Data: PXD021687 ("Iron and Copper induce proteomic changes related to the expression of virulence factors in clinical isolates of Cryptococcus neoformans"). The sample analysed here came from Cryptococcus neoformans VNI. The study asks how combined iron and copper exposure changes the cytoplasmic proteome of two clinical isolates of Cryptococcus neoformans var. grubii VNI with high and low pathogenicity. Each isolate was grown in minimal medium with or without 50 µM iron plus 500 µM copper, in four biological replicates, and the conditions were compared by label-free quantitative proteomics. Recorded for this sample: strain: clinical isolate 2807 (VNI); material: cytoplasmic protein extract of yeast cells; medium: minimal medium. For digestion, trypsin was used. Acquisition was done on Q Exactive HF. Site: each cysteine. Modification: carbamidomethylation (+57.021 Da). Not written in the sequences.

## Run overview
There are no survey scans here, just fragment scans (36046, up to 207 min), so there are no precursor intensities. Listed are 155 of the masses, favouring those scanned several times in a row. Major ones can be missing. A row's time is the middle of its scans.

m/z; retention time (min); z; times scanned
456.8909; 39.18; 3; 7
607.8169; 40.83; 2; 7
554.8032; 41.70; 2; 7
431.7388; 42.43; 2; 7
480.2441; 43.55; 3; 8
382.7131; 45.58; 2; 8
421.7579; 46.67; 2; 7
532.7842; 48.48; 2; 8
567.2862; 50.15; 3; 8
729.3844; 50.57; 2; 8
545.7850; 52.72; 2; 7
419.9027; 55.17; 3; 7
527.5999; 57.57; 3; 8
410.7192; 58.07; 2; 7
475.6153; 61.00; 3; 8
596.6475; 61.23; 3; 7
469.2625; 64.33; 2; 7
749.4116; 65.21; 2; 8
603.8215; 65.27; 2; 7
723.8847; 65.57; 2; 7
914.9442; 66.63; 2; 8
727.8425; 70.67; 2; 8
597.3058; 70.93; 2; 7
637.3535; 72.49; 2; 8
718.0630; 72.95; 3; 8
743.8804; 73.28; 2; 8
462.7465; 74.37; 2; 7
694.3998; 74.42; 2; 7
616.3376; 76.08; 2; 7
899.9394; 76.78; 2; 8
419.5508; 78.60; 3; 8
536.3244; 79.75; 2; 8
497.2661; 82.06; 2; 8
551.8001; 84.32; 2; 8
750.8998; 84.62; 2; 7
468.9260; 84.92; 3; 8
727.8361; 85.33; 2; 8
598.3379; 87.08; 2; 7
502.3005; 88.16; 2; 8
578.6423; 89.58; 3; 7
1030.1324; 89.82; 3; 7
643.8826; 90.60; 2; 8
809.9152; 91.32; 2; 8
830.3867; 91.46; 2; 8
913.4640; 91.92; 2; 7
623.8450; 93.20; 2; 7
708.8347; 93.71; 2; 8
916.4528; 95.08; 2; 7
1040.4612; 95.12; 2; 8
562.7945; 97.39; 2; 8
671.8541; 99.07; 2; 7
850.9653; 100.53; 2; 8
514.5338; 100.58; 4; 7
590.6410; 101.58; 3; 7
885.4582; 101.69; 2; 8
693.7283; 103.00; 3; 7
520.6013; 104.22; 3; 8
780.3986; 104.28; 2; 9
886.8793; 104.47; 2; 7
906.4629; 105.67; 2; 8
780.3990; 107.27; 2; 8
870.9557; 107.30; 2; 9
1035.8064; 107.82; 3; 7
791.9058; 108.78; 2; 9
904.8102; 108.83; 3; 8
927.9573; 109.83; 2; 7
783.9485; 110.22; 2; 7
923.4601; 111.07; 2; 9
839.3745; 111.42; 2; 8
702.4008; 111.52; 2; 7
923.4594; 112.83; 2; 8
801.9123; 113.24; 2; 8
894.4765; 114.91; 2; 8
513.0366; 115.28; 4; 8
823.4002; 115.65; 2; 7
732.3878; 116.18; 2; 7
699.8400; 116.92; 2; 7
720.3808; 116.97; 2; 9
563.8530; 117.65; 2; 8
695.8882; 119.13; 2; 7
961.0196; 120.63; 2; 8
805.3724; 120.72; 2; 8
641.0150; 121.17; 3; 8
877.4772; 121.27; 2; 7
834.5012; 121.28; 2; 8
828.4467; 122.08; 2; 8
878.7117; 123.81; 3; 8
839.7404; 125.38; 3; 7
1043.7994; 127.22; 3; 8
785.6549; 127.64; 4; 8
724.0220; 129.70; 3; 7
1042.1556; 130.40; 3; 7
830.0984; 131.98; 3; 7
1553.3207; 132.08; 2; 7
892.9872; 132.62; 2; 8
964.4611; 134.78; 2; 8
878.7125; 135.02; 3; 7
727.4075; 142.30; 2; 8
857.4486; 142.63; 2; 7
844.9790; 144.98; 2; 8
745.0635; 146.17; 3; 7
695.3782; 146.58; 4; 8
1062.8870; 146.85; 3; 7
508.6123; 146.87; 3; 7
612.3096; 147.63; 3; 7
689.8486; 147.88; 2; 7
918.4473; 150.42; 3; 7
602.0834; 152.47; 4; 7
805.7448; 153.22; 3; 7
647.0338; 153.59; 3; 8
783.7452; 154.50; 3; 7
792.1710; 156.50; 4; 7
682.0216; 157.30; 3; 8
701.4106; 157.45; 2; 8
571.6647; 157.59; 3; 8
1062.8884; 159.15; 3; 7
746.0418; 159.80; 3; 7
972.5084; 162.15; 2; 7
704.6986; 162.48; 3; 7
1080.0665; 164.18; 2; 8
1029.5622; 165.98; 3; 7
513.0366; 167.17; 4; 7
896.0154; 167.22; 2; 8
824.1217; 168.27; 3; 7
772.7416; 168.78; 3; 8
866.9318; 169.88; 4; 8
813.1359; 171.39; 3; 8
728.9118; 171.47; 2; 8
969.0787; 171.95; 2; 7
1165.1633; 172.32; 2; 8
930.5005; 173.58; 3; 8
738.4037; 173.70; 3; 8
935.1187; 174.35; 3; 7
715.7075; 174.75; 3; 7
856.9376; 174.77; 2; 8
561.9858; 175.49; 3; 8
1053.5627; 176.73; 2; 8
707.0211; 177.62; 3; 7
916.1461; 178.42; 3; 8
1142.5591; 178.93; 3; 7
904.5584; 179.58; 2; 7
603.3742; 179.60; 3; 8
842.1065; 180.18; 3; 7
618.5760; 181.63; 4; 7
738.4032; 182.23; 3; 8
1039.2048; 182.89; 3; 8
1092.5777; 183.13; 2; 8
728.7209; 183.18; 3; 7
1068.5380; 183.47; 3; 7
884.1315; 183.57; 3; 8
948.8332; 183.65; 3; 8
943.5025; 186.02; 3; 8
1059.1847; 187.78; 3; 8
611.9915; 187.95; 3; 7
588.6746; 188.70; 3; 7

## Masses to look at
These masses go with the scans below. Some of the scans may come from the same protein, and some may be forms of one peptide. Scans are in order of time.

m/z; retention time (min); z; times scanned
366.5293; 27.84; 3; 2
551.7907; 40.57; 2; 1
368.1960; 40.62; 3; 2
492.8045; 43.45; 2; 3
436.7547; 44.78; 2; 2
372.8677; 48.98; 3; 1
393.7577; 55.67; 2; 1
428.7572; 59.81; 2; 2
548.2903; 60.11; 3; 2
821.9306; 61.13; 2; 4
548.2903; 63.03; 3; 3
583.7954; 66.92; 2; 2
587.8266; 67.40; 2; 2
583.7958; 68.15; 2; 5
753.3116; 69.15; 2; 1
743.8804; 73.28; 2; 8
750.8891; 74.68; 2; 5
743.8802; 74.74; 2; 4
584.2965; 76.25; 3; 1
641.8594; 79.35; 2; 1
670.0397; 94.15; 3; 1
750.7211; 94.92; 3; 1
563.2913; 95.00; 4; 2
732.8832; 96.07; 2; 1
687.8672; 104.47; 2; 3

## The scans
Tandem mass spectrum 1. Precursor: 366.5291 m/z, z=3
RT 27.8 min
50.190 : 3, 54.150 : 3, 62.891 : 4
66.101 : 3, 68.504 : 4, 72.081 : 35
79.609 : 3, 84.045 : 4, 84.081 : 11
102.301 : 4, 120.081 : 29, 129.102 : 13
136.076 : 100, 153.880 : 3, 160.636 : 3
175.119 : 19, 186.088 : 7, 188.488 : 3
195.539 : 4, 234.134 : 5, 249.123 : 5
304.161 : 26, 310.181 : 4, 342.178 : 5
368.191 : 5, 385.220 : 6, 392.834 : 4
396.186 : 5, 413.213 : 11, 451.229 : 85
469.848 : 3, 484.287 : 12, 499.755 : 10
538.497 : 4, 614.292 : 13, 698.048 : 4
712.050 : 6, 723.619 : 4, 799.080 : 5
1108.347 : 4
Fragment ions: immonium V at 72.081 | immonium E-H2O at 84.045 | immonium K-NH3 at 84.081 | immonium F at 120.081 | immonium Y at 136.076 | y1 at 175.119 | internal-GQ at 186.088 | b5-NH3(2+) at 234.134 | y2 at 304.161 | internal-KGQA at 385.220 | y3 at 451.229 | b5 at 484.287 | y8(2+) at 499.755 | y4 at 614.292
Peptide call: VKGQAYFER (0.99)

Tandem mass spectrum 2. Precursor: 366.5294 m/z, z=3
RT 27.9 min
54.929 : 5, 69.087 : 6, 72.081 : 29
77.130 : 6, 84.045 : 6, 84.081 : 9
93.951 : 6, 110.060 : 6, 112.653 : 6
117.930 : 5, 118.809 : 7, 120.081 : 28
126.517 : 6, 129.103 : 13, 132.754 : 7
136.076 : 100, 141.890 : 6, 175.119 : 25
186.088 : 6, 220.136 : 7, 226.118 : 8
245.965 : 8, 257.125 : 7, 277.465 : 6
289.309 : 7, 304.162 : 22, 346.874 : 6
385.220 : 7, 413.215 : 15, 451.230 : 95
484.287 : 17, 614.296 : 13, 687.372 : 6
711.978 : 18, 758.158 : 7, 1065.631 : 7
The same precursor as scan 1 and at about the same time. The peaks in common include scan 1's b5, y1, y2, y3 and y4.
Fragment ions: immonium V at 72.081 | immonium E-H2O at 84.045 | immonium K-NH3 at 84.081 | immonium F at 120.081 | immonium Y at 136.076 | y1 at 175.119 | internal-GQ at 186.088 | y3(2+) at 226.118 | internal-GQA at 257.125 | y2 at 304.162 | internal-KGQA at 385.220 | y3 at 451.230 | b5 at 484.287 | y4 at 614.296
Peptide call: VKGQAYFER (0.98)

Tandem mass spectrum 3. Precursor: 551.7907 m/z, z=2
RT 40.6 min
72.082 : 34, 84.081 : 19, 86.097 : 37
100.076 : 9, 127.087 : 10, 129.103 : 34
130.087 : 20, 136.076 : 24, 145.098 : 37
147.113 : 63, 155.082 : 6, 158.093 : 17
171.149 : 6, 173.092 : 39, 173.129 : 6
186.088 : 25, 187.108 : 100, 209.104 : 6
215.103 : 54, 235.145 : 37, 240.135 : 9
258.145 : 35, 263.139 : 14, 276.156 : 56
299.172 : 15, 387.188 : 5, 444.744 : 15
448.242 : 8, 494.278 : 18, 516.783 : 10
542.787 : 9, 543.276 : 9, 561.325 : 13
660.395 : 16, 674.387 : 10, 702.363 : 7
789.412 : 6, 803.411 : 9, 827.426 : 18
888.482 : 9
Fragment ions: immonium V at 72.082 | immonium K-NH3 at 84.081 | immonium L/I at 86.097 | y1-H2O at 129.103 | y1-NH3 at 130.087 | y1 at 147.113 | a2 at 187.108 | b2 at 215.103 | y2-H2O at 258.145 | y2 at 276.156 | y3-H2O at 387.188 | y7(2+) at 444.744 | y8(2+) at 494.278 | precursor-H2O(2+) at 542.787 | precursor-NH3(2+) at 543.276 | y5 at 674.387 | y6 at 789.412 | b7 at 827.426 | y7 at 888.482
Peptide call: DVVDRLEEK (0.99)

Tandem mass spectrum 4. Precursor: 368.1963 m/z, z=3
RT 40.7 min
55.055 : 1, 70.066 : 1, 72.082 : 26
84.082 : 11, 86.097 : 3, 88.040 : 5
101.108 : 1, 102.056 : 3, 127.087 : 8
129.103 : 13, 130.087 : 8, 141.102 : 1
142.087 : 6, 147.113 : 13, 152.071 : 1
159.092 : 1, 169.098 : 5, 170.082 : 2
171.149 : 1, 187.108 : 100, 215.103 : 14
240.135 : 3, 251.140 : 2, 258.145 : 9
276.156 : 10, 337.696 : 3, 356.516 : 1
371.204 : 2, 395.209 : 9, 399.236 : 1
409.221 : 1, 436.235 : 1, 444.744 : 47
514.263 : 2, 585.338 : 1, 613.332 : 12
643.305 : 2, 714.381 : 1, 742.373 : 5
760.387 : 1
The same neutral mass as scan 3, in a different charge state and at about the same time. Recurring here: scan 3's b2, y1, y2 and y7(2+).
Fragment ions: immonium V at 72.082 | immonium K-NH3 at 84.082 | immonium L/I at 86.097 | a1 at 88.040 | immonium K at 101.108 | immonium E at 102.056 | y1-H2O at 129.103 | y1-NH3 at 130.087 | y1 at 147.113 | a2 at 187.108 | b2 at 215.103 | y2-H2O at 258.145 | y2 at 276.156 | y5(2+) at 337.696 | internal-VDR at 371.204 | y6(2+) at 395.209 | internal-RLE at 399.236 | y7-NH3(2+) at 436.235 | y7(2+) at 444.744 | internal-DRLE at 514.263
Peptide call: DVVDRLEEK (0.99)

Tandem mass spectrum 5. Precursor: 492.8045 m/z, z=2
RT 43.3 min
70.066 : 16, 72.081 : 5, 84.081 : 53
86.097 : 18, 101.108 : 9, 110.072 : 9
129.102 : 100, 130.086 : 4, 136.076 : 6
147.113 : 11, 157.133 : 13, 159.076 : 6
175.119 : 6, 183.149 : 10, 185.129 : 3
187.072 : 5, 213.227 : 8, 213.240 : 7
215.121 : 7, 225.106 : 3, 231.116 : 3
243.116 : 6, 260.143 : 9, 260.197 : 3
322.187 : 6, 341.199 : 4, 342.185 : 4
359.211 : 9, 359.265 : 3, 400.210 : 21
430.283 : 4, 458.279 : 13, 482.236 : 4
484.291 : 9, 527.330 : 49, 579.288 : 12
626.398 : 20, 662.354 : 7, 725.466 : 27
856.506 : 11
Fragment ions: immonium P at 70.066 | immonium V at 72.081 | immonium K-NH3 at 84.081 | immonium L/I at 86.097 | a1 at 101.108 | internal-AL-CO at 157.133 | y1 at 175.119 | internal-AL at 185.129 | internal-MV at 231.116 | b2-NH3 at 243.116 | b2 at 260.143 | b3-H2O at 341.199 | b3-NH3 at 342.185 | b3 at 359.211 | a4 at 430.283 | b4 at 458.279 | precursor-NH3(2+) at 484.291 | y5 at 527.330 | y6 at 626.398 | y7 at 725.466 | y8 at 856.506
Peptide call: KMVVPAALR (0.99)

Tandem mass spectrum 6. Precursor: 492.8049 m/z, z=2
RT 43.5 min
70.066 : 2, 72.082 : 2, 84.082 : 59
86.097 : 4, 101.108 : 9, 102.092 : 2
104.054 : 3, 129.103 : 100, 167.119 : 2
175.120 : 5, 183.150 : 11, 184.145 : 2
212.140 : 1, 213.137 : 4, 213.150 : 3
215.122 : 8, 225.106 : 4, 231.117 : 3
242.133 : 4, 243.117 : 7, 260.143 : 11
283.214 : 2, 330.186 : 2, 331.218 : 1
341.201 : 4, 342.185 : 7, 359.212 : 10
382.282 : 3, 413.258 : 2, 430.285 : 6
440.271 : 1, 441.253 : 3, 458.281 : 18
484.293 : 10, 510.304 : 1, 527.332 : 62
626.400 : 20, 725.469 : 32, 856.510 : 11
The same precursor as scan 5 and at about the same time. Shared peaks include that scan's b2, b3, b4, y1, y5, y6, y7 and y8.
Fragment ions: immonium P at 70.066 | immonium V at 72.082 | immonium K-NH3 at 84.082 | immonium L/I at 86.097 | a1 at 101.108 | immonium M at 104.054 | y1 at 175.120 | internal-MV at 231.117 | b2-H2O at 242.133 | b2-NH3 at 243.117 | b2 at 260.143 | internal-MVV at 330.186 | a3 at 331.218 | b3-H2O at 341.201 | b3-NH3 at 342.185 | b3 at 359.212 | a4 at 430.285 | b4-H2O at 440.271 | b4-NH3 at 441.253 | b4 at 458.281 | precursor-NH3(2+) at 484.293 | y5-NH3 at 510.304 | y5 at 527.332 | y6 at 626.400 | y7 at 725.469 | y8 at 856.510
Peptide call: KMVVPAALR (0.99)

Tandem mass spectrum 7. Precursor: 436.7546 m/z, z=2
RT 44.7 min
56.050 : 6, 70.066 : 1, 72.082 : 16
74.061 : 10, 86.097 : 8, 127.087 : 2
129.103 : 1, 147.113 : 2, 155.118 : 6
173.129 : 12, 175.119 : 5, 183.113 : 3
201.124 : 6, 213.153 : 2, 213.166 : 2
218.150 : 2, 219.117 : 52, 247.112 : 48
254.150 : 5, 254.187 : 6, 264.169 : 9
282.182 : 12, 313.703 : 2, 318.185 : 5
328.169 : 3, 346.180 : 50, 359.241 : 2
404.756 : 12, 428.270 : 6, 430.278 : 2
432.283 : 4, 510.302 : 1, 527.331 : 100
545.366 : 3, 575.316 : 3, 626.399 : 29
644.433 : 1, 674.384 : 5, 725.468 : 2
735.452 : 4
Relative to scan 5, this peptide measures about 112.10 Da lighter. Shared peaks include that scan's y1, y5, y6 and y7. Moved by the same mass: that scan's b3 to 247.112 (b2 here), b4 to 346.180 (b3 here).
Fragment ions: immonium P at 70.066 | immonium V at 72.082 | immonium L/I at 86.097 | y1 at 175.119 | b2-CH4SO at 183.113 | a2 at 219.117 | b2 at 247.112 | y5(2+) at 264.169 | b3-CH4SO at 282.182 | y6(2+) at 313.703 | a3 at 318.185 | b3-H2O at 328.169 | b3 at 346.180 | y3 at 359.241 | precursor-CH4SO(2+) at 404.756 | y4 at 430.278 | y5-NH3 at 510.302 | y5 at 527.331 | y6 at 626.399 | y7 at 725.468
Peptide call: M[Oxidation]VVPAALR (0.99)

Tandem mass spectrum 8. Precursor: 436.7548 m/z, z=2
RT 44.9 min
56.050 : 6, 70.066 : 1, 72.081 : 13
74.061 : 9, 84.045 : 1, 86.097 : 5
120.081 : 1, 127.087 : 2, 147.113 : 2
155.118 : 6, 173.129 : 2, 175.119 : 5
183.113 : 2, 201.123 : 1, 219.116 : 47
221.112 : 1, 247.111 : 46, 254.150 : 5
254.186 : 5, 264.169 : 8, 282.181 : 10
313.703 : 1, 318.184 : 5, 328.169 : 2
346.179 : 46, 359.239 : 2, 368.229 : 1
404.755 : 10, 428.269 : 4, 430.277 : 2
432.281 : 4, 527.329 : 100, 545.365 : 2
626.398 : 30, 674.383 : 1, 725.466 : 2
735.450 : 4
Same precursor as scan 7 and at about the same time. The peaks in common include that scan's y1, y3, y4, y5, y5(2+), y6, y6(2+) and y7.
Fragment ions: immonium P at 70.066 | immonium V at 72.081 | immonium L/I at 86.097 | y1 at 175.119 | b2-CH4SO at 183.113 | a2 at 219.116 | b2 at 247.111 | y5(2+) at 264.169 | b3-CH4SO at 282.181 | y6(2+) at 313.703 | a3 at 318.184 | b3-H2O at 328.169 | b3 at 346.179 | y3 at 359.239 | precursor-CH4SO(2+) at 404.755 | y4 at 430.277 | y5 at 527.329 | y6 at 626.398 | y7 at 725.466
Peptide call: M[Oxidation]VVPAALR (0.99)

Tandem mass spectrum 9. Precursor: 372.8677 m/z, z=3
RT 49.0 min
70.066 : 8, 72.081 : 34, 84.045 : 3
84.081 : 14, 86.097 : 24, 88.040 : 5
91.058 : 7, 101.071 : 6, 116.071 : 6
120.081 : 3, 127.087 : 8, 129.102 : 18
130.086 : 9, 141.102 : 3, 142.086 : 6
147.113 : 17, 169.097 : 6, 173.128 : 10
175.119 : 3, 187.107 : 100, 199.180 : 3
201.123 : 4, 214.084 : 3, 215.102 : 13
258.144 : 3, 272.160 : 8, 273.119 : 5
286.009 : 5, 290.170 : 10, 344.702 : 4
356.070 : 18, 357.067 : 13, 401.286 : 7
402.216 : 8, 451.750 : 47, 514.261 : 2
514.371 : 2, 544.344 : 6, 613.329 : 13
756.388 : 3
Compared with scan 4, the neutral mass is about 14.01 Da heavier. Recurring here: that scan's b2 and y1. Moved by the same mass, divided by the ion's charge: that scan's y2 to 290.170, y5(2+) to 344.702, y6(2+) to 402.216, y7(2+) to 451.750.
Fragment ions: immonium V at 72.081 | immonium E-H2O at 84.045 | immonium K-NH3 at 84.081 | immonium L/I at 86.097 | a1 at 88.040 | y1-H2O at 129.102 | y1-NH3 at 130.086 | y1 at 147.113 | a2 at 187.107 | b2 at 215.102 | y2-H2O at 272.160 | y2 at 290.170 | y5(2+) at 344.702 | y6(2+) at 402.216 | y7(2+) at 451.750 | internal-DRLE at 514.261
Peptide call: DVVDRLEE[Methyl]K (0.90)

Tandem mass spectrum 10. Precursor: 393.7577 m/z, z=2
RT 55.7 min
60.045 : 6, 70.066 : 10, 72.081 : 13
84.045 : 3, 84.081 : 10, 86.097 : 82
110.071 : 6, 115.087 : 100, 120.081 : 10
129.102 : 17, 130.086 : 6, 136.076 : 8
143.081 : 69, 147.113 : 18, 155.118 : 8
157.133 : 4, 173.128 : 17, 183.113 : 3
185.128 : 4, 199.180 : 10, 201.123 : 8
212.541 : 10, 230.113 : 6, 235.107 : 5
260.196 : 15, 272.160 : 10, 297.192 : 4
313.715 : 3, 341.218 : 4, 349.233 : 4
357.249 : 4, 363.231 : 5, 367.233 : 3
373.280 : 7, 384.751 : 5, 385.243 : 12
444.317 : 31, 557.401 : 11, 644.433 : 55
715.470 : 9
Fragment ions: immonium S at 60.045 | immonium K-NH3 at 84.081 | immonium L/I at 86.097 | a2 at 115.087 | y1-H2O at 129.102 | y1-NH3 at 130.086 | b2 at 143.081 | y1 at 147.113 | internal-IA-CO at 157.133 | internal-SI-CO at 173.128 | internal-SI-H2O at 183.113 | internal-IA at 185.128 | internal-SI at 201.123 | b3 at 230.113 | y2 at 260.196 | internal-ASI at 272.160 | y6-H2O(2+) at 313.715 | y7-H2O(2+) at 349.233 | y3 at 373.280 | precursor-H2O(2+) at 384.751 | precursor-NH3(2+) at 385.243 | y4 at 444.317 | y5 at 557.401 | y6 at 644.433 | y7 at 715.470
Peptide call: AASIALLK (0.99)

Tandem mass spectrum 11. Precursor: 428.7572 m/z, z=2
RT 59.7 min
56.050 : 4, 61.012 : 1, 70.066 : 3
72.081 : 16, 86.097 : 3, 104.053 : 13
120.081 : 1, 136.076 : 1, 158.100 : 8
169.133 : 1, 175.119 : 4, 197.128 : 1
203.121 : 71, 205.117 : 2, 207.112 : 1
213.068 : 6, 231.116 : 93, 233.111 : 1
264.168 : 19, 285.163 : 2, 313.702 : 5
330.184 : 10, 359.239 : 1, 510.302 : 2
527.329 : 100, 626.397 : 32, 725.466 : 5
Relative to scan 7, this peptide measures about 15.99 Da lighter. Recurring here: scan 7's y1, y3, y5, y5(2+), y6, y6(2+) and y7. Moved by the same mass: that scan's b2 to 231.116, b3 to 330.184.
Fragment ions: immonium P at 70.066 | immonium V at 72.081 | immonium L/I at 86.097 | immonium M at 104.053 | internal-VP-CO at 169.133 | y1 at 175.119 | internal-VP at 197.128 | a2 at 203.121 | b2 at 231.116 | y5(2+) at 264.168 | y6(2+) at 313.702 | b3 at 330.184 | y3 at 359.239 | y5-NH3 at 510.302 | y5 at 527.329 | y6 at 626.397 | y7 at 725.466
Peptide call: MVVPAALR (0.99)

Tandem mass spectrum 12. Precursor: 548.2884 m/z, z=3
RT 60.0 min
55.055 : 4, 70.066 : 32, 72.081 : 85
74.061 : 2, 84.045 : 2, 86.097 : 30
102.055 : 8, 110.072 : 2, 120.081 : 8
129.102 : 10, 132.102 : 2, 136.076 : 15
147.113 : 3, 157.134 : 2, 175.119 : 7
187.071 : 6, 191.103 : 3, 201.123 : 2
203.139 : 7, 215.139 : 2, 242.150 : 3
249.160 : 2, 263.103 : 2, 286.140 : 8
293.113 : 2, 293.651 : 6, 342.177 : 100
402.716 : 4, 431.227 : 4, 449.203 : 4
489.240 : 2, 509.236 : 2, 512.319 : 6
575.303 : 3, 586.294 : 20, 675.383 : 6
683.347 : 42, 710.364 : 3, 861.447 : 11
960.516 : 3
Fragment ions: immonium P at 70.066 | immonium V at 72.081 | immonium E-H2O at 84.045 | immonium L/I at 86.097 | immonium E at 102.055 | immonium Y at 136.076 | y1 at 175.119 | internal-EG at 187.071 | internal-EGV at 286.140 | internal-YE at 293.113 | y5(2+) at 293.651 | y6(2+) at 342.177 | b6(2+) at 402.716 | b7(2+) at 431.227 | internal-YEGV at 449.203 | y4 at 489.240 | internal-PPAQD at 509.236 | b4 at 512.319 | y5 at 586.294 | b5 at 675.383 | y6 at 683.347 | b7 at 861.447 | b8 at 960.516
Peptide call: RLELYEGVPPAQDR (0.99)

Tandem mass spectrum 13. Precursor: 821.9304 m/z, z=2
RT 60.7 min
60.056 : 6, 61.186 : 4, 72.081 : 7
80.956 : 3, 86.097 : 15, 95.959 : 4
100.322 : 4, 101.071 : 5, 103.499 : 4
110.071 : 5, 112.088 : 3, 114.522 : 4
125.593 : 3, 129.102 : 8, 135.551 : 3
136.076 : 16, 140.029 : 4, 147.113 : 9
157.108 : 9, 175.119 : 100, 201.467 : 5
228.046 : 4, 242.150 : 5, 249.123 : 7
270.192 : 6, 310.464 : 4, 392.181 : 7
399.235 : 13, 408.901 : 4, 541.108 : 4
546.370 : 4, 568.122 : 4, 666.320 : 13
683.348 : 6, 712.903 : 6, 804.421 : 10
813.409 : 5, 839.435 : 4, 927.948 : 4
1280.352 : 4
Fragment ions: immonium V at 72.081 | immonium L/I at 86.097 | immonium Q at 101.071 | immonium R-NH3 at 112.088 | immonium Y at 136.076 | y1-H2O at 157.108 | y1 at 175.119 | b2 at 270.192 | b3 at 399.235 | y6-NH3 at 666.320 | y6 at 683.348 | b6 at 804.421 | precursor-NH3(2+) at 813.409 | y8 at 839.435
Peptide call: RLELYEGVPPAQDR (0.90)

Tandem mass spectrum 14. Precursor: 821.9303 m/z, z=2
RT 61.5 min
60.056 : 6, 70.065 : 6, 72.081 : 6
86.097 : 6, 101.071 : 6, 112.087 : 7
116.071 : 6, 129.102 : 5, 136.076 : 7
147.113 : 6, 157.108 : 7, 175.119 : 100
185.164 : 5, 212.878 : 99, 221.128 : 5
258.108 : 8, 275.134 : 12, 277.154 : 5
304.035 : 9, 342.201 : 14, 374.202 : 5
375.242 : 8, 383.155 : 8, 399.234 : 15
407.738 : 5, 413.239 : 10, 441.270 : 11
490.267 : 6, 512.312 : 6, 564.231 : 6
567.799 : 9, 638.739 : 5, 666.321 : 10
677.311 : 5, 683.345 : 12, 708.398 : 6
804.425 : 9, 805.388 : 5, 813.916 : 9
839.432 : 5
The same precursor as scan 13. Recurring here: scan 13's b3, b6, y1, y6 and y8.
Fragment ions: immonium P at 70.065 | immonium V at 72.081 | immonium L/I at 86.097 | immonium Q at 101.071 | immonium R-NH3 at 112.087 | immonium Y at 136.076 | y1-H2O at 157.108 | y1 at 175.119 | b3 at 399.234 | b4 at 512.312 | y6-NH3 at 666.321 | y6 at 683.345 | b6 at 804.425 | y8 at 839.432
Peptide call: RLELYEGVPPAQDR (0.90)

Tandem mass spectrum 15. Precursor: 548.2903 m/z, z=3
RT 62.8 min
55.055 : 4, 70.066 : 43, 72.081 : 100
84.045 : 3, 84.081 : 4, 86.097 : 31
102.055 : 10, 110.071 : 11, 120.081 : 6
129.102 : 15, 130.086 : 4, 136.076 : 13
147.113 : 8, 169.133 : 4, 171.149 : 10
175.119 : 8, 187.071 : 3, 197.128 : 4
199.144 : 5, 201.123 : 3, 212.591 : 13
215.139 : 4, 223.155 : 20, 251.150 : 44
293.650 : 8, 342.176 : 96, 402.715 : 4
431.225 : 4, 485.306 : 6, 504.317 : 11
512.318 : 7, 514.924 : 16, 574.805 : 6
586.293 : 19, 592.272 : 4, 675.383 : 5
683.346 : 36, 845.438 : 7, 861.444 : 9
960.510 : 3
Same neutral mass as scan 14, in a different charge state. The peaks in common include scan 14's b4, y1 and y6.
Fragment ions: immonium P at 70.066 | immonium V at 72.081 | immonium E-H2O at 84.045 | immonium L/I at 86.097 | immonium E at 102.055 | immonium Y at 136.076 | internal-VP-CO at 169.133 | y1 at 175.119 | internal-EG at 187.071 | internal-VP at 197.128 | y5(2+) at 293.650 | y6(2+) at 342.176 | b6(2+) at 402.715 | b7(2+) at 431.225 | b4 at 512.318 | y5 at 586.293 | b5 at 675.383 | y6 at 683.346 | b7 at 861.444 | b8 at 960.510
Peptide call: RLELYEGVPPAQDR (0.99)

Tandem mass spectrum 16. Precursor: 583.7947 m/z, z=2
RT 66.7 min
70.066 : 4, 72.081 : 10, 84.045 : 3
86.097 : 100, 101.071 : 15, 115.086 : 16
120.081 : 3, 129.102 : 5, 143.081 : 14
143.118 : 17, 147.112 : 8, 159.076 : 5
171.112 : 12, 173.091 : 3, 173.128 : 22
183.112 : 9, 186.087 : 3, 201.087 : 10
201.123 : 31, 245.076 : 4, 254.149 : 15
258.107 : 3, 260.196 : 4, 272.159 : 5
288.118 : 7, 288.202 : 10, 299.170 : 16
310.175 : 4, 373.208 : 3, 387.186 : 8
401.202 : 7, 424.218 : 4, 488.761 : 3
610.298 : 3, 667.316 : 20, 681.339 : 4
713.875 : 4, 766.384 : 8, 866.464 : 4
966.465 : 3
Fragment ions: immonium V at 72.081 | immonium E-H2O at 84.045 | immonium L/I at 86.097 | y1-H2O at 129.102 | y1 at 147.112 | internal-SA at 159.076 | internal-AE-CO at 173.091 | a2 at 173.128 | b2-H2O at 183.112 | internal-AE at 201.087 | b2 at 201.123 | b3-H2O at 254.149 | b3 at 272.159 | internal-SAE at 288.118 | y2 at 310.175 | a4 at 373.208 | internal-SAEV at 387.186 | b4 at 401.202 | y3 at 424.218 | y4 at 610.298 | y5 at 667.316 | y6 at 766.384 | y8 at 966.465
Peptide call: ISAEVGWNYK (0.99)

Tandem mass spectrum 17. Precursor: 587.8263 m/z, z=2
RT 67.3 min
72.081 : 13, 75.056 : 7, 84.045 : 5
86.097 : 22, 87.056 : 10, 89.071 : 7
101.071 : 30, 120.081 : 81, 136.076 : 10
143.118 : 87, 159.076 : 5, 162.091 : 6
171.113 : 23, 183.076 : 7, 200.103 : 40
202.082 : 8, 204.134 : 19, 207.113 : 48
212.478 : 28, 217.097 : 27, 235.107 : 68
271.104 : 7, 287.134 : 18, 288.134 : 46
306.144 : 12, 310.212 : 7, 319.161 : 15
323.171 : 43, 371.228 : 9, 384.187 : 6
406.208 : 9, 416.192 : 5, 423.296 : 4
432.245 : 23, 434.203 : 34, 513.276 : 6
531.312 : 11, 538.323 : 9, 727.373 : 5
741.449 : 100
Fragment ions: immonium V at 72.081 | immonium Q-NH3 at 84.045 | immonium L/I at 86.097 | immonium Q at 101.071 | immonium F at 120.081 | internal-SA at 159.076 | internal-AQ at 200.103 | y2 at 204.134 | a2 at 207.113 | b2-H2O at 217.097 | b2 at 235.107 | internal-SAQ at 287.134 | b3-H2O at 288.134 | b3 at 306.144 | internal-PIV at 310.212 | y3 at 319.161 | y7(2+) at 371.228 | internal-SAQP at 384.187 | a4 at 406.208 | b4-H2O at 416.192 | internal-PIVI at 423.296 | y4 at 432.245 | b4 at 434.203 | y5 at 531.312 | internal-PIVID at 538.323 | y7 at 741.449
Peptide call: FSAQPIVIDGK (0.99)

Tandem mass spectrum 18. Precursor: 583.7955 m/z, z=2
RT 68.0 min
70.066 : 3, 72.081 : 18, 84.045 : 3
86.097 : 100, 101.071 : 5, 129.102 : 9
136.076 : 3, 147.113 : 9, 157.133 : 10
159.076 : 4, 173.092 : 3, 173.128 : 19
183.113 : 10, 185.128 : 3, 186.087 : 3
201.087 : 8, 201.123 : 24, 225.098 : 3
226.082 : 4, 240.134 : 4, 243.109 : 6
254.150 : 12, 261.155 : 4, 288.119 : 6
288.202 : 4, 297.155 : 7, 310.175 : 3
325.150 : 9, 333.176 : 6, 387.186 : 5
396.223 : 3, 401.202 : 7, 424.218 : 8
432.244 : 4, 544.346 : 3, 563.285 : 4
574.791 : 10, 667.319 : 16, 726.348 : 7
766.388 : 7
The same precursor as scan 16. Shared peaks include that scan's b2, b4, y1, y2, y3, y5 and y6.
Fragment ions: immonium V at 72.081 | immonium E-H2O at 84.045 | immonium L/I at 86.097 | y1-H2O at 129.102 | immonium Y at 136.076 | y1 at 147.113 | internal-SA at 159.076 | internal-AE-CO at 173.092 | a2 at 173.128 | b2-H2O at 183.113 | internal-AE at 201.087 | b2 at 201.123 | b3-H2O at 254.150 | internal-SAE at 288.119 | y2 at 310.175 | internal-SAEV at 387.186 | b4 at 401.202 | y3 at 424.218 | precursor-H2O(2+) at 574.791 | y5 at 667.319 | y6 at 766.388
Peptide call: ISAEVGWNYK (0.99)

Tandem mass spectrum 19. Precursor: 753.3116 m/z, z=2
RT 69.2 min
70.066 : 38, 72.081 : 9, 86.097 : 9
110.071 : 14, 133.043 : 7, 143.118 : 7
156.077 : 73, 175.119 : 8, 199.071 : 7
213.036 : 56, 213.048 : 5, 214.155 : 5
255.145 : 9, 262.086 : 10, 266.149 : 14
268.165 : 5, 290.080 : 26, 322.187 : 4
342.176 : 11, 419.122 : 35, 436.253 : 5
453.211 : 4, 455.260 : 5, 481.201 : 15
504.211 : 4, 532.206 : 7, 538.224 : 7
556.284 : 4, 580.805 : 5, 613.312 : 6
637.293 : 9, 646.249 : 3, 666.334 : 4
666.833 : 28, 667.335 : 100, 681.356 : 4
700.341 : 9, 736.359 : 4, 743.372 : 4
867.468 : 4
Fragment ions: immonium L/I at 86.097 | a1 at 133.043 | y1 at 175.119 | a2 at 262.086 | b2 at 290.080 | y2 at 322.187 | b3 at 419.122 | a4 at 504.211 | b4 at 532.206 | y4 at 556.284 | y5 at 613.312 | b5 at 646.249 | y6 at 700.341
Peptide call: CEEINCSGSFFR (0.99)

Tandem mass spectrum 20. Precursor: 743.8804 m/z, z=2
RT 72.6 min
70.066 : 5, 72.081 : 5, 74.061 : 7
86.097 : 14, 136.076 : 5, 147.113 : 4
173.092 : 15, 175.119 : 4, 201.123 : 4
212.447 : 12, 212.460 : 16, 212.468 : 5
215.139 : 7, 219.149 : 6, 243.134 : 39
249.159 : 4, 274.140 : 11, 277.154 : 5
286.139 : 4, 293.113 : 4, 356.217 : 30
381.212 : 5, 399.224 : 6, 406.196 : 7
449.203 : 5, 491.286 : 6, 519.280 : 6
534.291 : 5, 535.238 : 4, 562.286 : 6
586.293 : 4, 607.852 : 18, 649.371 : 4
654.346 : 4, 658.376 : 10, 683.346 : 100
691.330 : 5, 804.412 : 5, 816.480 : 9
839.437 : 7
Relative to scan 12, this peptide measures about 156.10 Da lighter. The peaks in common include that scan's y1, y5 and y6. Moved by the same mass: that scan's b4 to 356.217 (b3 here), b5 to 519.280 (b4 here), b8 to 804.412 (b7 here).
Fragment ions: immonium P at 70.066 | immonium V at 72.081 | immonium L/I at 86.097 | immonium Y at 136.076 | y1 at 175.119 | a2 at 215.139 | b2 at 243.134 | internal-LY-CO at 249.159 | internal-LY at 277.154 | internal-EGV at 286.139 | internal-YE at 293.113 | b3 at 356.217 | internal-ELY at 406.196 | internal-YEGV at 449.203 | a4 at 491.286 | b4 at 519.280 | internal-ELYE at 535.238 | y5 at 586.293 | y6 at 683.346 | b7 at 804.412 | y8 at 839.437
Peptide call: LELYEGVPPAQDR (0.99)

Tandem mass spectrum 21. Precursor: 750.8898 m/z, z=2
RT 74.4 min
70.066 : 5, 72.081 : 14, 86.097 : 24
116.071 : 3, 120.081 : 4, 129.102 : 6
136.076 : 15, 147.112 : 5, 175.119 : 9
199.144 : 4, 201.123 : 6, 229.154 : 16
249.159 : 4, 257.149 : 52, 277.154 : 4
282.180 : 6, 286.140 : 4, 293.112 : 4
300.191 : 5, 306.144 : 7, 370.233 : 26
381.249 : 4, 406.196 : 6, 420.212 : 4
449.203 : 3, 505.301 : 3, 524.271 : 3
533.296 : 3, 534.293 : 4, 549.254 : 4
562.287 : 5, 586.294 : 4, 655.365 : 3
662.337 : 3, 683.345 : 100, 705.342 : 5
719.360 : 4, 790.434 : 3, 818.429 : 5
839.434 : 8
Compared with scan 20, the neutral mass is about 14.02 Da heavier. Shared peaks include scan 20's y1, y5, y6 and y8. Moved by the same mass: scan 20's b2 to 257.149, b3 to 370.233, b4 to 533.296, b7 to 818.429.
Fragment ions: immonium P at 70.066 | immonium V at 72.081 | immonium L/I at 86.097 | immonium Y at 136.076 | y1 at 175.119 | a2 at 229.154 | internal-LY-CO at 249.159 | b2 at 257.149 | internal-LY at 277.154 | internal-EGV at 286.140 | internal-YE at 293.112 | b3 at 370.233 | internal-LYE at 406.196 | internal-E[Methyl]LY at 420.212 | internal-YEGV at 449.203 | a4 at 505.301 | b4 at 533.296 | internal-E[Methyl]LYE at 549.254 | y5 at 586.294 | b5 at 662.337 | y6 at 683.345 | b6 at 719.360 | a7 at 790.434 | b7 at 818.429 | y8 at 839.434
Peptide call: LE[Methyl]LYEGVPPAQDR (0.90)

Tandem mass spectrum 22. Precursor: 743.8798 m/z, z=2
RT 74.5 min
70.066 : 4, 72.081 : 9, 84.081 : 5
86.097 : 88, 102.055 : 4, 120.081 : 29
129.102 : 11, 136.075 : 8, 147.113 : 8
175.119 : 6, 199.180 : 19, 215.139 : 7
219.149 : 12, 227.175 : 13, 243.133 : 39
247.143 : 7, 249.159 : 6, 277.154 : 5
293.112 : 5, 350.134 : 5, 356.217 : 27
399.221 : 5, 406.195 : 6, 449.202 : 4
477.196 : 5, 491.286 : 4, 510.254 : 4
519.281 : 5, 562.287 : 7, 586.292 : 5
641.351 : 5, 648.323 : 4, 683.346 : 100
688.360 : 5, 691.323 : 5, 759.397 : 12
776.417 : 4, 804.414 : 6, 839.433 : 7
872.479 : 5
Same precursor as scan 20, but 2 min later. Shared peaks include scan 20's b2, b3, b4, b7, y1, y5, y6 and y8.
Fragment ions: immonium P at 70.066 | immonium V at 72.081 | immonium L/I at 86.097 | immonium E at 102.055 | immonium Y at 136.075 | y1 at 175.119 | a2 at 215.139 | b2 at 243.133 | internal-LY-CO at 249.159 | internal-LY at 277.154 | internal-YE at 293.112 | internal-YEG at 350.134 | b3 at 356.217 | internal-ELY at 406.195 | internal-YEGV at 449.202 | a4 at 491.286 | b4 at 519.281 | y5 at 586.292 | b5 at 648.323 | y6 at 683.346 | a7 at 776.417 | b7 at 804.414 | y8 at 839.433
Peptide call: LELYEGVPPAQDR (0.99)

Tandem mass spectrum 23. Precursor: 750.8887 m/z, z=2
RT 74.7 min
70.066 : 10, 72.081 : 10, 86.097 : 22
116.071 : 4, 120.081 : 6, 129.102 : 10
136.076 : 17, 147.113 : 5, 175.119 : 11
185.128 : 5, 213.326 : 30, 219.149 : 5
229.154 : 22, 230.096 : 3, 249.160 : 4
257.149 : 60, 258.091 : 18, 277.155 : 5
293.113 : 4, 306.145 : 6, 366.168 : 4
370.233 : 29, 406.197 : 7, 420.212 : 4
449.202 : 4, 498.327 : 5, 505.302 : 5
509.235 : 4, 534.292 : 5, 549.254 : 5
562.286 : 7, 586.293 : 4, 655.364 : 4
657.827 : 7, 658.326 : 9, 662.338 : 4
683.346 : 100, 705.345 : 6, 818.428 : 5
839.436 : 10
The same precursor as scan 21 and at about the same time. Shared peaks include scan 21's b2, b3, b5, b7, y1, y5, y6 and y8.
Fragment ions: immonium P at 70.066 | immonium V at 72.081 | immonium L/I at 86.097 | immonium Y at 136.076 | y1 at 175.119 | a2 at 229.154 | internal-LY-CO at 249.160 | b2 at 257.149 | internal-LY at 277.155 | internal-YE at 293.113 | b3 at 370.233 | internal-LYE at 406.197 | internal-E[Methyl]LY at 420.212 | internal-YEGV at 449.202 | internal-PPAQD at 509.235 | internal-E[Methyl]LYE at 549.254 | y5 at 586.293 | b5 at 662.338 | y6 at 683.346 | b7 at 818.428 | y8 at 839.436
Peptide call: LE[Methyl]LYEGVPPAQDR (0.90)

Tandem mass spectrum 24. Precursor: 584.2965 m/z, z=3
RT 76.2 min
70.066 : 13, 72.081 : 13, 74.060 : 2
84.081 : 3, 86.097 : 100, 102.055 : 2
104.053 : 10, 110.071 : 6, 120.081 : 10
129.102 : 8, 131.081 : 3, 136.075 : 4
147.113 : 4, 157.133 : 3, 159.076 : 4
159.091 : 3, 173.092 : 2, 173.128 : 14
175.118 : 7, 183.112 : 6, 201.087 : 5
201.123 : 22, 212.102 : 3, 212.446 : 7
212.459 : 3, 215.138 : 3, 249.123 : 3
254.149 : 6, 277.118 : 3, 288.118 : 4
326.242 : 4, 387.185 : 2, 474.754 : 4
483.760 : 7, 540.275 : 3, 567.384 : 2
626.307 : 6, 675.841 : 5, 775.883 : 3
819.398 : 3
Fragment ions: immonium V at 72.081 | immonium K-NH3 at 84.081 | immonium L/I at 86.097 | immonium E at 102.055 | internal-SA-CO at 131.081 | immonium Y at 136.075 | internal-SA at 159.076 | immonium W at 159.091 | internal-AE-CO at 173.092 | a2 at 173.128 | y1 at 175.118 | b2-H2O at 183.112 | internal-AE at 201.087 | b2 at 201.123 | b3-H2O at 254.149 | internal-SAE at 288.118 | internal-SAEV at 387.185 | y10(2+) at 626.307 | y11(2+) at 675.841 | y13(2+) at 775.883 | y14(2+) at 819.398
Peptide call: ISAEVGWNYKDVVDR (0.90)

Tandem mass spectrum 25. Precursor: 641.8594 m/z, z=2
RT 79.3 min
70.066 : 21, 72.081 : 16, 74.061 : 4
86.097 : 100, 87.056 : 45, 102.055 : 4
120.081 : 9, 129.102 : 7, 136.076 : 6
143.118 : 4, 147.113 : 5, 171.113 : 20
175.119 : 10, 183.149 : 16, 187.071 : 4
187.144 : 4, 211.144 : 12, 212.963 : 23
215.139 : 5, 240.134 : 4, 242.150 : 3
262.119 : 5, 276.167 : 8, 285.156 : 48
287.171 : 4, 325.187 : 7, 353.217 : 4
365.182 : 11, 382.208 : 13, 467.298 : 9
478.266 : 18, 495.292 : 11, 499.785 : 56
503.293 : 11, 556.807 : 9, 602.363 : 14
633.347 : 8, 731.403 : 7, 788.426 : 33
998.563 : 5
Fragment ions: immonium P at 70.066 | immonium V at 72.081 | immonium T at 74.061 | immonium L/I at 86.097 | immonium N at 87.056 | immonium E at 102.055 | a2 at 143.118 | b2 at 171.113 | y1 at 175.119 | internal-PL-CO at 183.149 | internal-GE at 187.071 | internal-LT-CO at 187.144 | internal-PL at 211.144 | internal-LT at 215.139 | y2 at 276.167 | b3 at 285.156 | internal-NPL at 325.187 | b4-NH3 at 365.182 | b4 at 382.208 | a5 at 467.298 | b5-NH3 at 478.266 | b5 at 495.292 | y9(2+) at 499.785 | y4 at 503.293 | y10(2+) at 556.807 | y5 at 602.363 | precursor-NH3(2+) at 633.347 | y6 at 731.403 | y7 at 788.426 | y9 at 998.563
Peptide call: LGNPLGEVNLTR (0.99)

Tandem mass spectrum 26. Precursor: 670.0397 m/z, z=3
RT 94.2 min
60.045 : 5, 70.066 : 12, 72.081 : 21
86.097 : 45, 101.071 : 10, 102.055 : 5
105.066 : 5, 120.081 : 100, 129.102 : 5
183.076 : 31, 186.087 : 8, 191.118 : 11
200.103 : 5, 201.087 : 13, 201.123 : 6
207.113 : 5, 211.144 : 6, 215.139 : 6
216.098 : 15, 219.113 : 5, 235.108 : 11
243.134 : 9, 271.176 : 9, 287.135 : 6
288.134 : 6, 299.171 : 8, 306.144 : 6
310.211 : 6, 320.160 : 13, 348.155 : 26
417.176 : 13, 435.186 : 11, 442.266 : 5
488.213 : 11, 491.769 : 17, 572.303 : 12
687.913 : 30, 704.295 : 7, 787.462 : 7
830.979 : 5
Fragment ions: immonium S at 60.045 | immonium P at 70.066 | immonium V at 72.081 | immonium L/I at 86.097 | immonium Q at 101.071 | a1 at 102.055 | immonium F at 120.081 | b2-H2O at 183.076 | internal-AF-CO at 191.118 | internal-AQ at 200.103 | b2 at 201.087 | internal-FS-CO at 207.113 | internal-PI at 211.144 | internal-AF at 219.113 | internal-FS at 235.108 | internal-SAQ at 287.135 | internal-AFS-H2O at 288.134 | internal-AFS at 306.144 | internal-PIV at 310.211 | a3 at 320.160 | b3 at 348.155 | b4-H2O at 417.176 | b4 at 435.186 | b5-H2O at 488.213 | y13(2+) at 687.913 | y15(2+) at 787.462 | y16(2+) at 830.979
Peptide call: [Acetyl]-SAFSAQPIVIDGKGHLLGR (0.60); something unlisted (0.40)

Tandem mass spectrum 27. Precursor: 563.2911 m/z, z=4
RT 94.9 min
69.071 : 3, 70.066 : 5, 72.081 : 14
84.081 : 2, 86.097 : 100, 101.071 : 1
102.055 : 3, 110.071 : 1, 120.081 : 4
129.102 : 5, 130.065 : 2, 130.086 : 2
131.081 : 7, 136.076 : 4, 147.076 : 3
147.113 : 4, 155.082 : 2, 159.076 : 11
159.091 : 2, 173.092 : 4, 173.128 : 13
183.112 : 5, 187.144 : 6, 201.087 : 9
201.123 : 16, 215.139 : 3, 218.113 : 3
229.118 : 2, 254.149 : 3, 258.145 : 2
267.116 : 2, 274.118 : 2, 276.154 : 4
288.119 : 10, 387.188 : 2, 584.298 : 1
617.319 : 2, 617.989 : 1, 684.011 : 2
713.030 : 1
Fragment ions: immonium V at 72.081 | immonium K-NH3 at 84.081 | immonium L/I at 86.097 | immonium E at 102.055 | y1-H2O at 129.102 | y1-NH3 at 130.086 | internal-SA-CO at 131.081 | immonium Y at 136.076 | y1 at 147.113 | internal-SA at 159.076 | immonium W at 159.091 | internal-AE-CO at 173.092 | a2 at 173.128 | b2-H2O at 183.112 | internal-AE at 201.087 | b2 at 201.123 | internal-EV at 229.118 | b3-H2O at 254.149 | y2-H2O at 258.145 | y2 at 276.154 | internal-SAE at 288.119 | y3-H2O at 387.188 | y14(3+) at 584.298 | y15(3+) at 617.319 | y17(3+) at 684.011 | y18(3+) at 713.030
Peptide call: ISAEVGWNYKDVVDRLEEK (0.90)

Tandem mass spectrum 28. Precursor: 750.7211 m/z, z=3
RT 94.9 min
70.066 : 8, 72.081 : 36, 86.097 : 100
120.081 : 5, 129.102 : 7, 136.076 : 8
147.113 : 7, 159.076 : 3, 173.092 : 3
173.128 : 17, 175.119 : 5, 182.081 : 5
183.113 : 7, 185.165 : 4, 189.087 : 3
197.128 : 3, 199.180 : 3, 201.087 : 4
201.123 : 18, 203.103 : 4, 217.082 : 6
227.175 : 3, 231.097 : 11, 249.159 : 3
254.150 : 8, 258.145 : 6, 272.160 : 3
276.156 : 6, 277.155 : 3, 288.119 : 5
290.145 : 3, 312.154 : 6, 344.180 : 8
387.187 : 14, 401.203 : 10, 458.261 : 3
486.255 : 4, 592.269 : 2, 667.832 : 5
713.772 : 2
The same neutral mass as scan 27, at another charge and at about the same time. Shared peaks include scan 27's b2, y1 and y2.
Fragment ions: immonium V at 72.081 | immonium L/I at 86.097 | y1-H2O at 129.102 | immonium Y at 136.076 | y1 at 147.113 | internal-SA at 159.076 | internal-AE-CO at 173.092 | a2 at 173.128 | b2-H2O at 183.113 | internal-AE at 201.087 | b2 at 201.123 | y3(2+) at 203.103 | b3-H2O at 254.150 | y2-H2O at 258.145 | b3 at 272.160 | y2 at 276.156 | internal-SAE at 288.119 | y3-H2O at 387.187 | b4 at 401.203
Peptide call: ISAEVGWNYKDVVDRLEEK (0.90)

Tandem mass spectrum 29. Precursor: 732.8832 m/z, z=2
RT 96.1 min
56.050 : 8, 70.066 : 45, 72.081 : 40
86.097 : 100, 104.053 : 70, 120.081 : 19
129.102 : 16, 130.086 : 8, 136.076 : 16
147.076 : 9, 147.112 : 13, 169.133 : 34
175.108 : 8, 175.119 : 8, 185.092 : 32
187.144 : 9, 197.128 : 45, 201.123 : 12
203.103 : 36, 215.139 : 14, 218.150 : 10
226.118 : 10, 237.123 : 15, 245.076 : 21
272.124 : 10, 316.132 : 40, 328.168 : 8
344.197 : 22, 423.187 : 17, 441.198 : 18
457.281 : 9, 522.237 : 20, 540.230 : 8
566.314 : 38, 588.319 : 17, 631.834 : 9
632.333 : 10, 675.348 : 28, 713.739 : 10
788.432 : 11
Fragment ions: immonium P at 70.066 | immonium V at 72.081 | immonium L/I at 86.097 | immonium M at 104.053 | immonium F at 120.081 | y1-H2O at 129.102 | y1-NH3 at 130.086 | y1 at 147.112 | internal-PV-CO at 169.133 | a2 at 175.108 | b2-H2O at 185.092 | internal-PV at 197.128 | y2-NH3 at 201.123 | b2 at 203.103 | y2 at 218.150 | b3-H2O at 316.132 | internal-MPV at 328.168 | internal-PVF at 344.197 | internal-PVFI at 457.281 | y11(2+) at 566.314 | y6 at 588.319 | y12(2+) at 631.834 | y12(2+) 13C at 632.333 | y7 at 675.348 | y8 at 788.432
Peptide call: TTMPVFISPAAMAK (0.99)

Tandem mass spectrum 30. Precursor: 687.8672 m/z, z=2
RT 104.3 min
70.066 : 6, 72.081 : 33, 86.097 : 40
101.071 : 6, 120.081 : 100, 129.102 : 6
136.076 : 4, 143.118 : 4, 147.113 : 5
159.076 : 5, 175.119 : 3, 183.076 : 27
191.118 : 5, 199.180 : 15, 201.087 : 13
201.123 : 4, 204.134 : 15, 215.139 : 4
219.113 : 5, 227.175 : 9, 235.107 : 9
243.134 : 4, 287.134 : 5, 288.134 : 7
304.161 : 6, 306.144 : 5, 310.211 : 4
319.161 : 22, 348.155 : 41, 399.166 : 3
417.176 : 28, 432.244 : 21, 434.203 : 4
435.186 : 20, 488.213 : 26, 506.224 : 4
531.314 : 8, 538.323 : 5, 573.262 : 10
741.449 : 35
Against scan 17, the neutral mass is about 200.08 Da heavier. The peaks in common include that scan's y2, y3, y4, y5 and y7. Shifted by that mass: scan 17's b2 to 435.186 (b4 here), b3 to 506.224 (b5 here).
Fragment ions: immonium P at 70.066 | immonium V at 72.081 | immonium L/I at 86.097 | immonium Q at 101.071 | immonium F at 120.081 | y1-H2O at 129.102 | y1 at 147.113 | internal-SA at 159.076 | b2-H2O at 183.076 | internal-AF-CO at 191.118 | b2 at 201.087 | y2 at 204.134 | internal-AF at 219.113 | internal-FS at 235.107 | internal-SAQ at 287.134 | internal-AFS-H2O at 288.134 | internal-AFS at 306.144 | internal-PIV at 310.211 | y3 at 319.161 | b3 at 348.155 | b4-H2O at 417.176 | y4 at 432.244 | internal-FSAQ at 434.203 | b4 at 435.186 | b5-H2O at 488.213 | b5 at 506.224 | y5 at 531.314 | internal-PIVID at 538.323 | y7 at 741.449
Peptide call: [Acetyl]-SAFSAQPIVIDGK (0.99)

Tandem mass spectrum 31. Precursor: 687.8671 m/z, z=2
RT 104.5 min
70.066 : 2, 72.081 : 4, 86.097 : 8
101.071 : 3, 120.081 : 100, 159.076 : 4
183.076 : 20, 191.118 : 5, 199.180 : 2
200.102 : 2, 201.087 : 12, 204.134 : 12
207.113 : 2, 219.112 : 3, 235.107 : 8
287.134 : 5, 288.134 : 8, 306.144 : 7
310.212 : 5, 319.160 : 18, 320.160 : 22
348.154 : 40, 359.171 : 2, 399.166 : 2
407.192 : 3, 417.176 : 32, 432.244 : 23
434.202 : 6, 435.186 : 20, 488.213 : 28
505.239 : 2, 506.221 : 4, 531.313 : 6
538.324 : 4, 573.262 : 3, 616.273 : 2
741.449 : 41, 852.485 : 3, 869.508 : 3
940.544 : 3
Same precursor as scan 30 and at about the same time. Recurring here: scan 30's b3, b4, b5, y2, y3, y4, y5 and y7.
Fragment ions: immonium P at 70.066 | immonium V at 72.081 | immonium L/I at 86.097 | immonium Q at 101.071 | immonium F at 120.081 | internal-SA at 159.076 | b2-H2O at 183.076 | internal-AF-CO at 191.118 | internal-AQ at 200.102 | b2 at 201.087 | y2 at 204.134 | internal-FS-CO at 207.113 | internal-AF at 219.112 | internal-FS at 235.107 | internal-SAQ at 287.134 | internal-AFS-H2O at 288.134 | internal-AFS at 306.144 | internal-PIV at 310.212 | y3 at 319.160 | a3 at 320.160 | b3 at 348.154 | a4 at 407.192 | b4-H2O at 417.176 | y4 at 432.244 | internal-FSAQ at 434.202 | b4 at 435.186 | b5-H2O at 488.213 | b5 at 506.221 | y5 at 531.313 | internal-PIVID at 538.324 | b6-H2O at 616.273 | y7 at 741.449 | y8-NH3 at 852.485 | y8 at 869.508 | y9 at 940.544
Peptide call: [Acetyl]-SAFSAQPIVIDGK (0.99)

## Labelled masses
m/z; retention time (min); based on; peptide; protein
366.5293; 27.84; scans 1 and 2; VKGQAYFER; Large subunit ribosomal protein L13 (J9W0I6)
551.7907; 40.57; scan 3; DVVDRLEEK; Large subunit ribosomal protein L13 (J9W0I6)
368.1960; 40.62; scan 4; DVVDRLEEK; Large subunit ribosomal protein L13 (J9W0I6)
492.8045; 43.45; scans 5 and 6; KMVVPAALR; Large subunit ribosomal protein L13 (J9W0I6)
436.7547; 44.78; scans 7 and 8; M[Oxidation]VVPAALR; Large subunit ribosomal protein L13 (J9W0I6)
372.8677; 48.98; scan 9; DVVDRLEE[Methyl]K; Large subunit ribosomal protein L13 (J9W0I6)
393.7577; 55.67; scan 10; AASIALLK; L-lactate dehydrogenase (cytochrome) (J9VKD7)
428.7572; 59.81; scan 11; MVVPAALR; Large subunit ribosomal protein L13 (J9W0I6)
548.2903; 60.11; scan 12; RLELYEGVPPAQDR; Large subunit ribosomal protein L13 (J9W0I6)
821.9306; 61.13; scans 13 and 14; RLELYEGVPPAQDR; Large subunit ribosomal protein L13 (J9W0I6)
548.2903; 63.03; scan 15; RLELYEGVPPAQDR; Large subunit ribosomal protein L13 (J9W0I6)
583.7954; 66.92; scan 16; ISAEVGWNYK; Large subunit ribosomal protein L13 (J9W0I6)
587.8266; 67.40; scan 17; FSAQPIVIDGK; Large subunit ribosomal protein L13 (J9W0I6)
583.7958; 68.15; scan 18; ISAEVGWNYK; Large subunit ribosomal protein L13 (J9W0I6)
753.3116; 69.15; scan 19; CEEINCSGSFFR; Large subunit ribosomal protein L13 (J9W0I6)
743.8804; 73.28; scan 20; LELYEGVPPAQDR; Large subunit ribosomal protein L13 (J9W0I6)
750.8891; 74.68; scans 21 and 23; LE[Methyl]LYEGVPPAQDR; Large subunit ribosomal protein L13 (J9W0I6)
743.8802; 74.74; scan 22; LELYEGVPPAQDR; Large subunit ribosomal protein L13 (J9W0I6)
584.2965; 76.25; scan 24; ISAEVGWNYKDVVDR; Large subunit ribosomal protein L13 (J9W0I6)
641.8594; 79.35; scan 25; LGNPLGEVNLTR; L-lactate dehydrogenase (cytochrome) (J9VKD7)
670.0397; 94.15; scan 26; [Acetyl]-SAFSAQPIVIDGKGHLLGR (uncertain); Large subunit ribosomal protein L13 (J9W0I6), if the peptide is right
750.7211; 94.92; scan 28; ISAEVGWNYKDVVDRLEEK; Large subunit ribosomal protein L13 (J9W0I6)
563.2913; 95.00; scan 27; ISAEVGWNYKDVVDRLEEK; Large subunit ribosomal protein L13 (J9W0I6)
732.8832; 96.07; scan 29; TTMPVFISPAAMAK; L-lactate dehydrogenase (cytochrome) (J9VKD7)
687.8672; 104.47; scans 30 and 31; [Acetyl]-SAFSAQPIVIDGK; Large subunit ribosomal protein L13 (J9W0I6)

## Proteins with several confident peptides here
- Scans 1, 2, 3, 4, 5, 6, 7, 8, 9, 11, 12, 13, 14, 15, 16, 17, 18, 19, 20, 21, 22, 23, 24, 27, 28, 30 and 31: 12 peptides of Large subunit ribosomal protein L13 (CNAG_06231, J9W0I6). These scans cover residues 2-14, 40-51, 104-117, 120-128, 144-162 and 165-173 of its 199 residues. Scan 26 may belong here too.
- Scans 10, 25 and 29: 3 peptides of L-lactate dehydrogenase (cytochrome) (CNAG_01229, J9VKD7). These scans cover residues 251-276 and 319-326 of its 552 residues.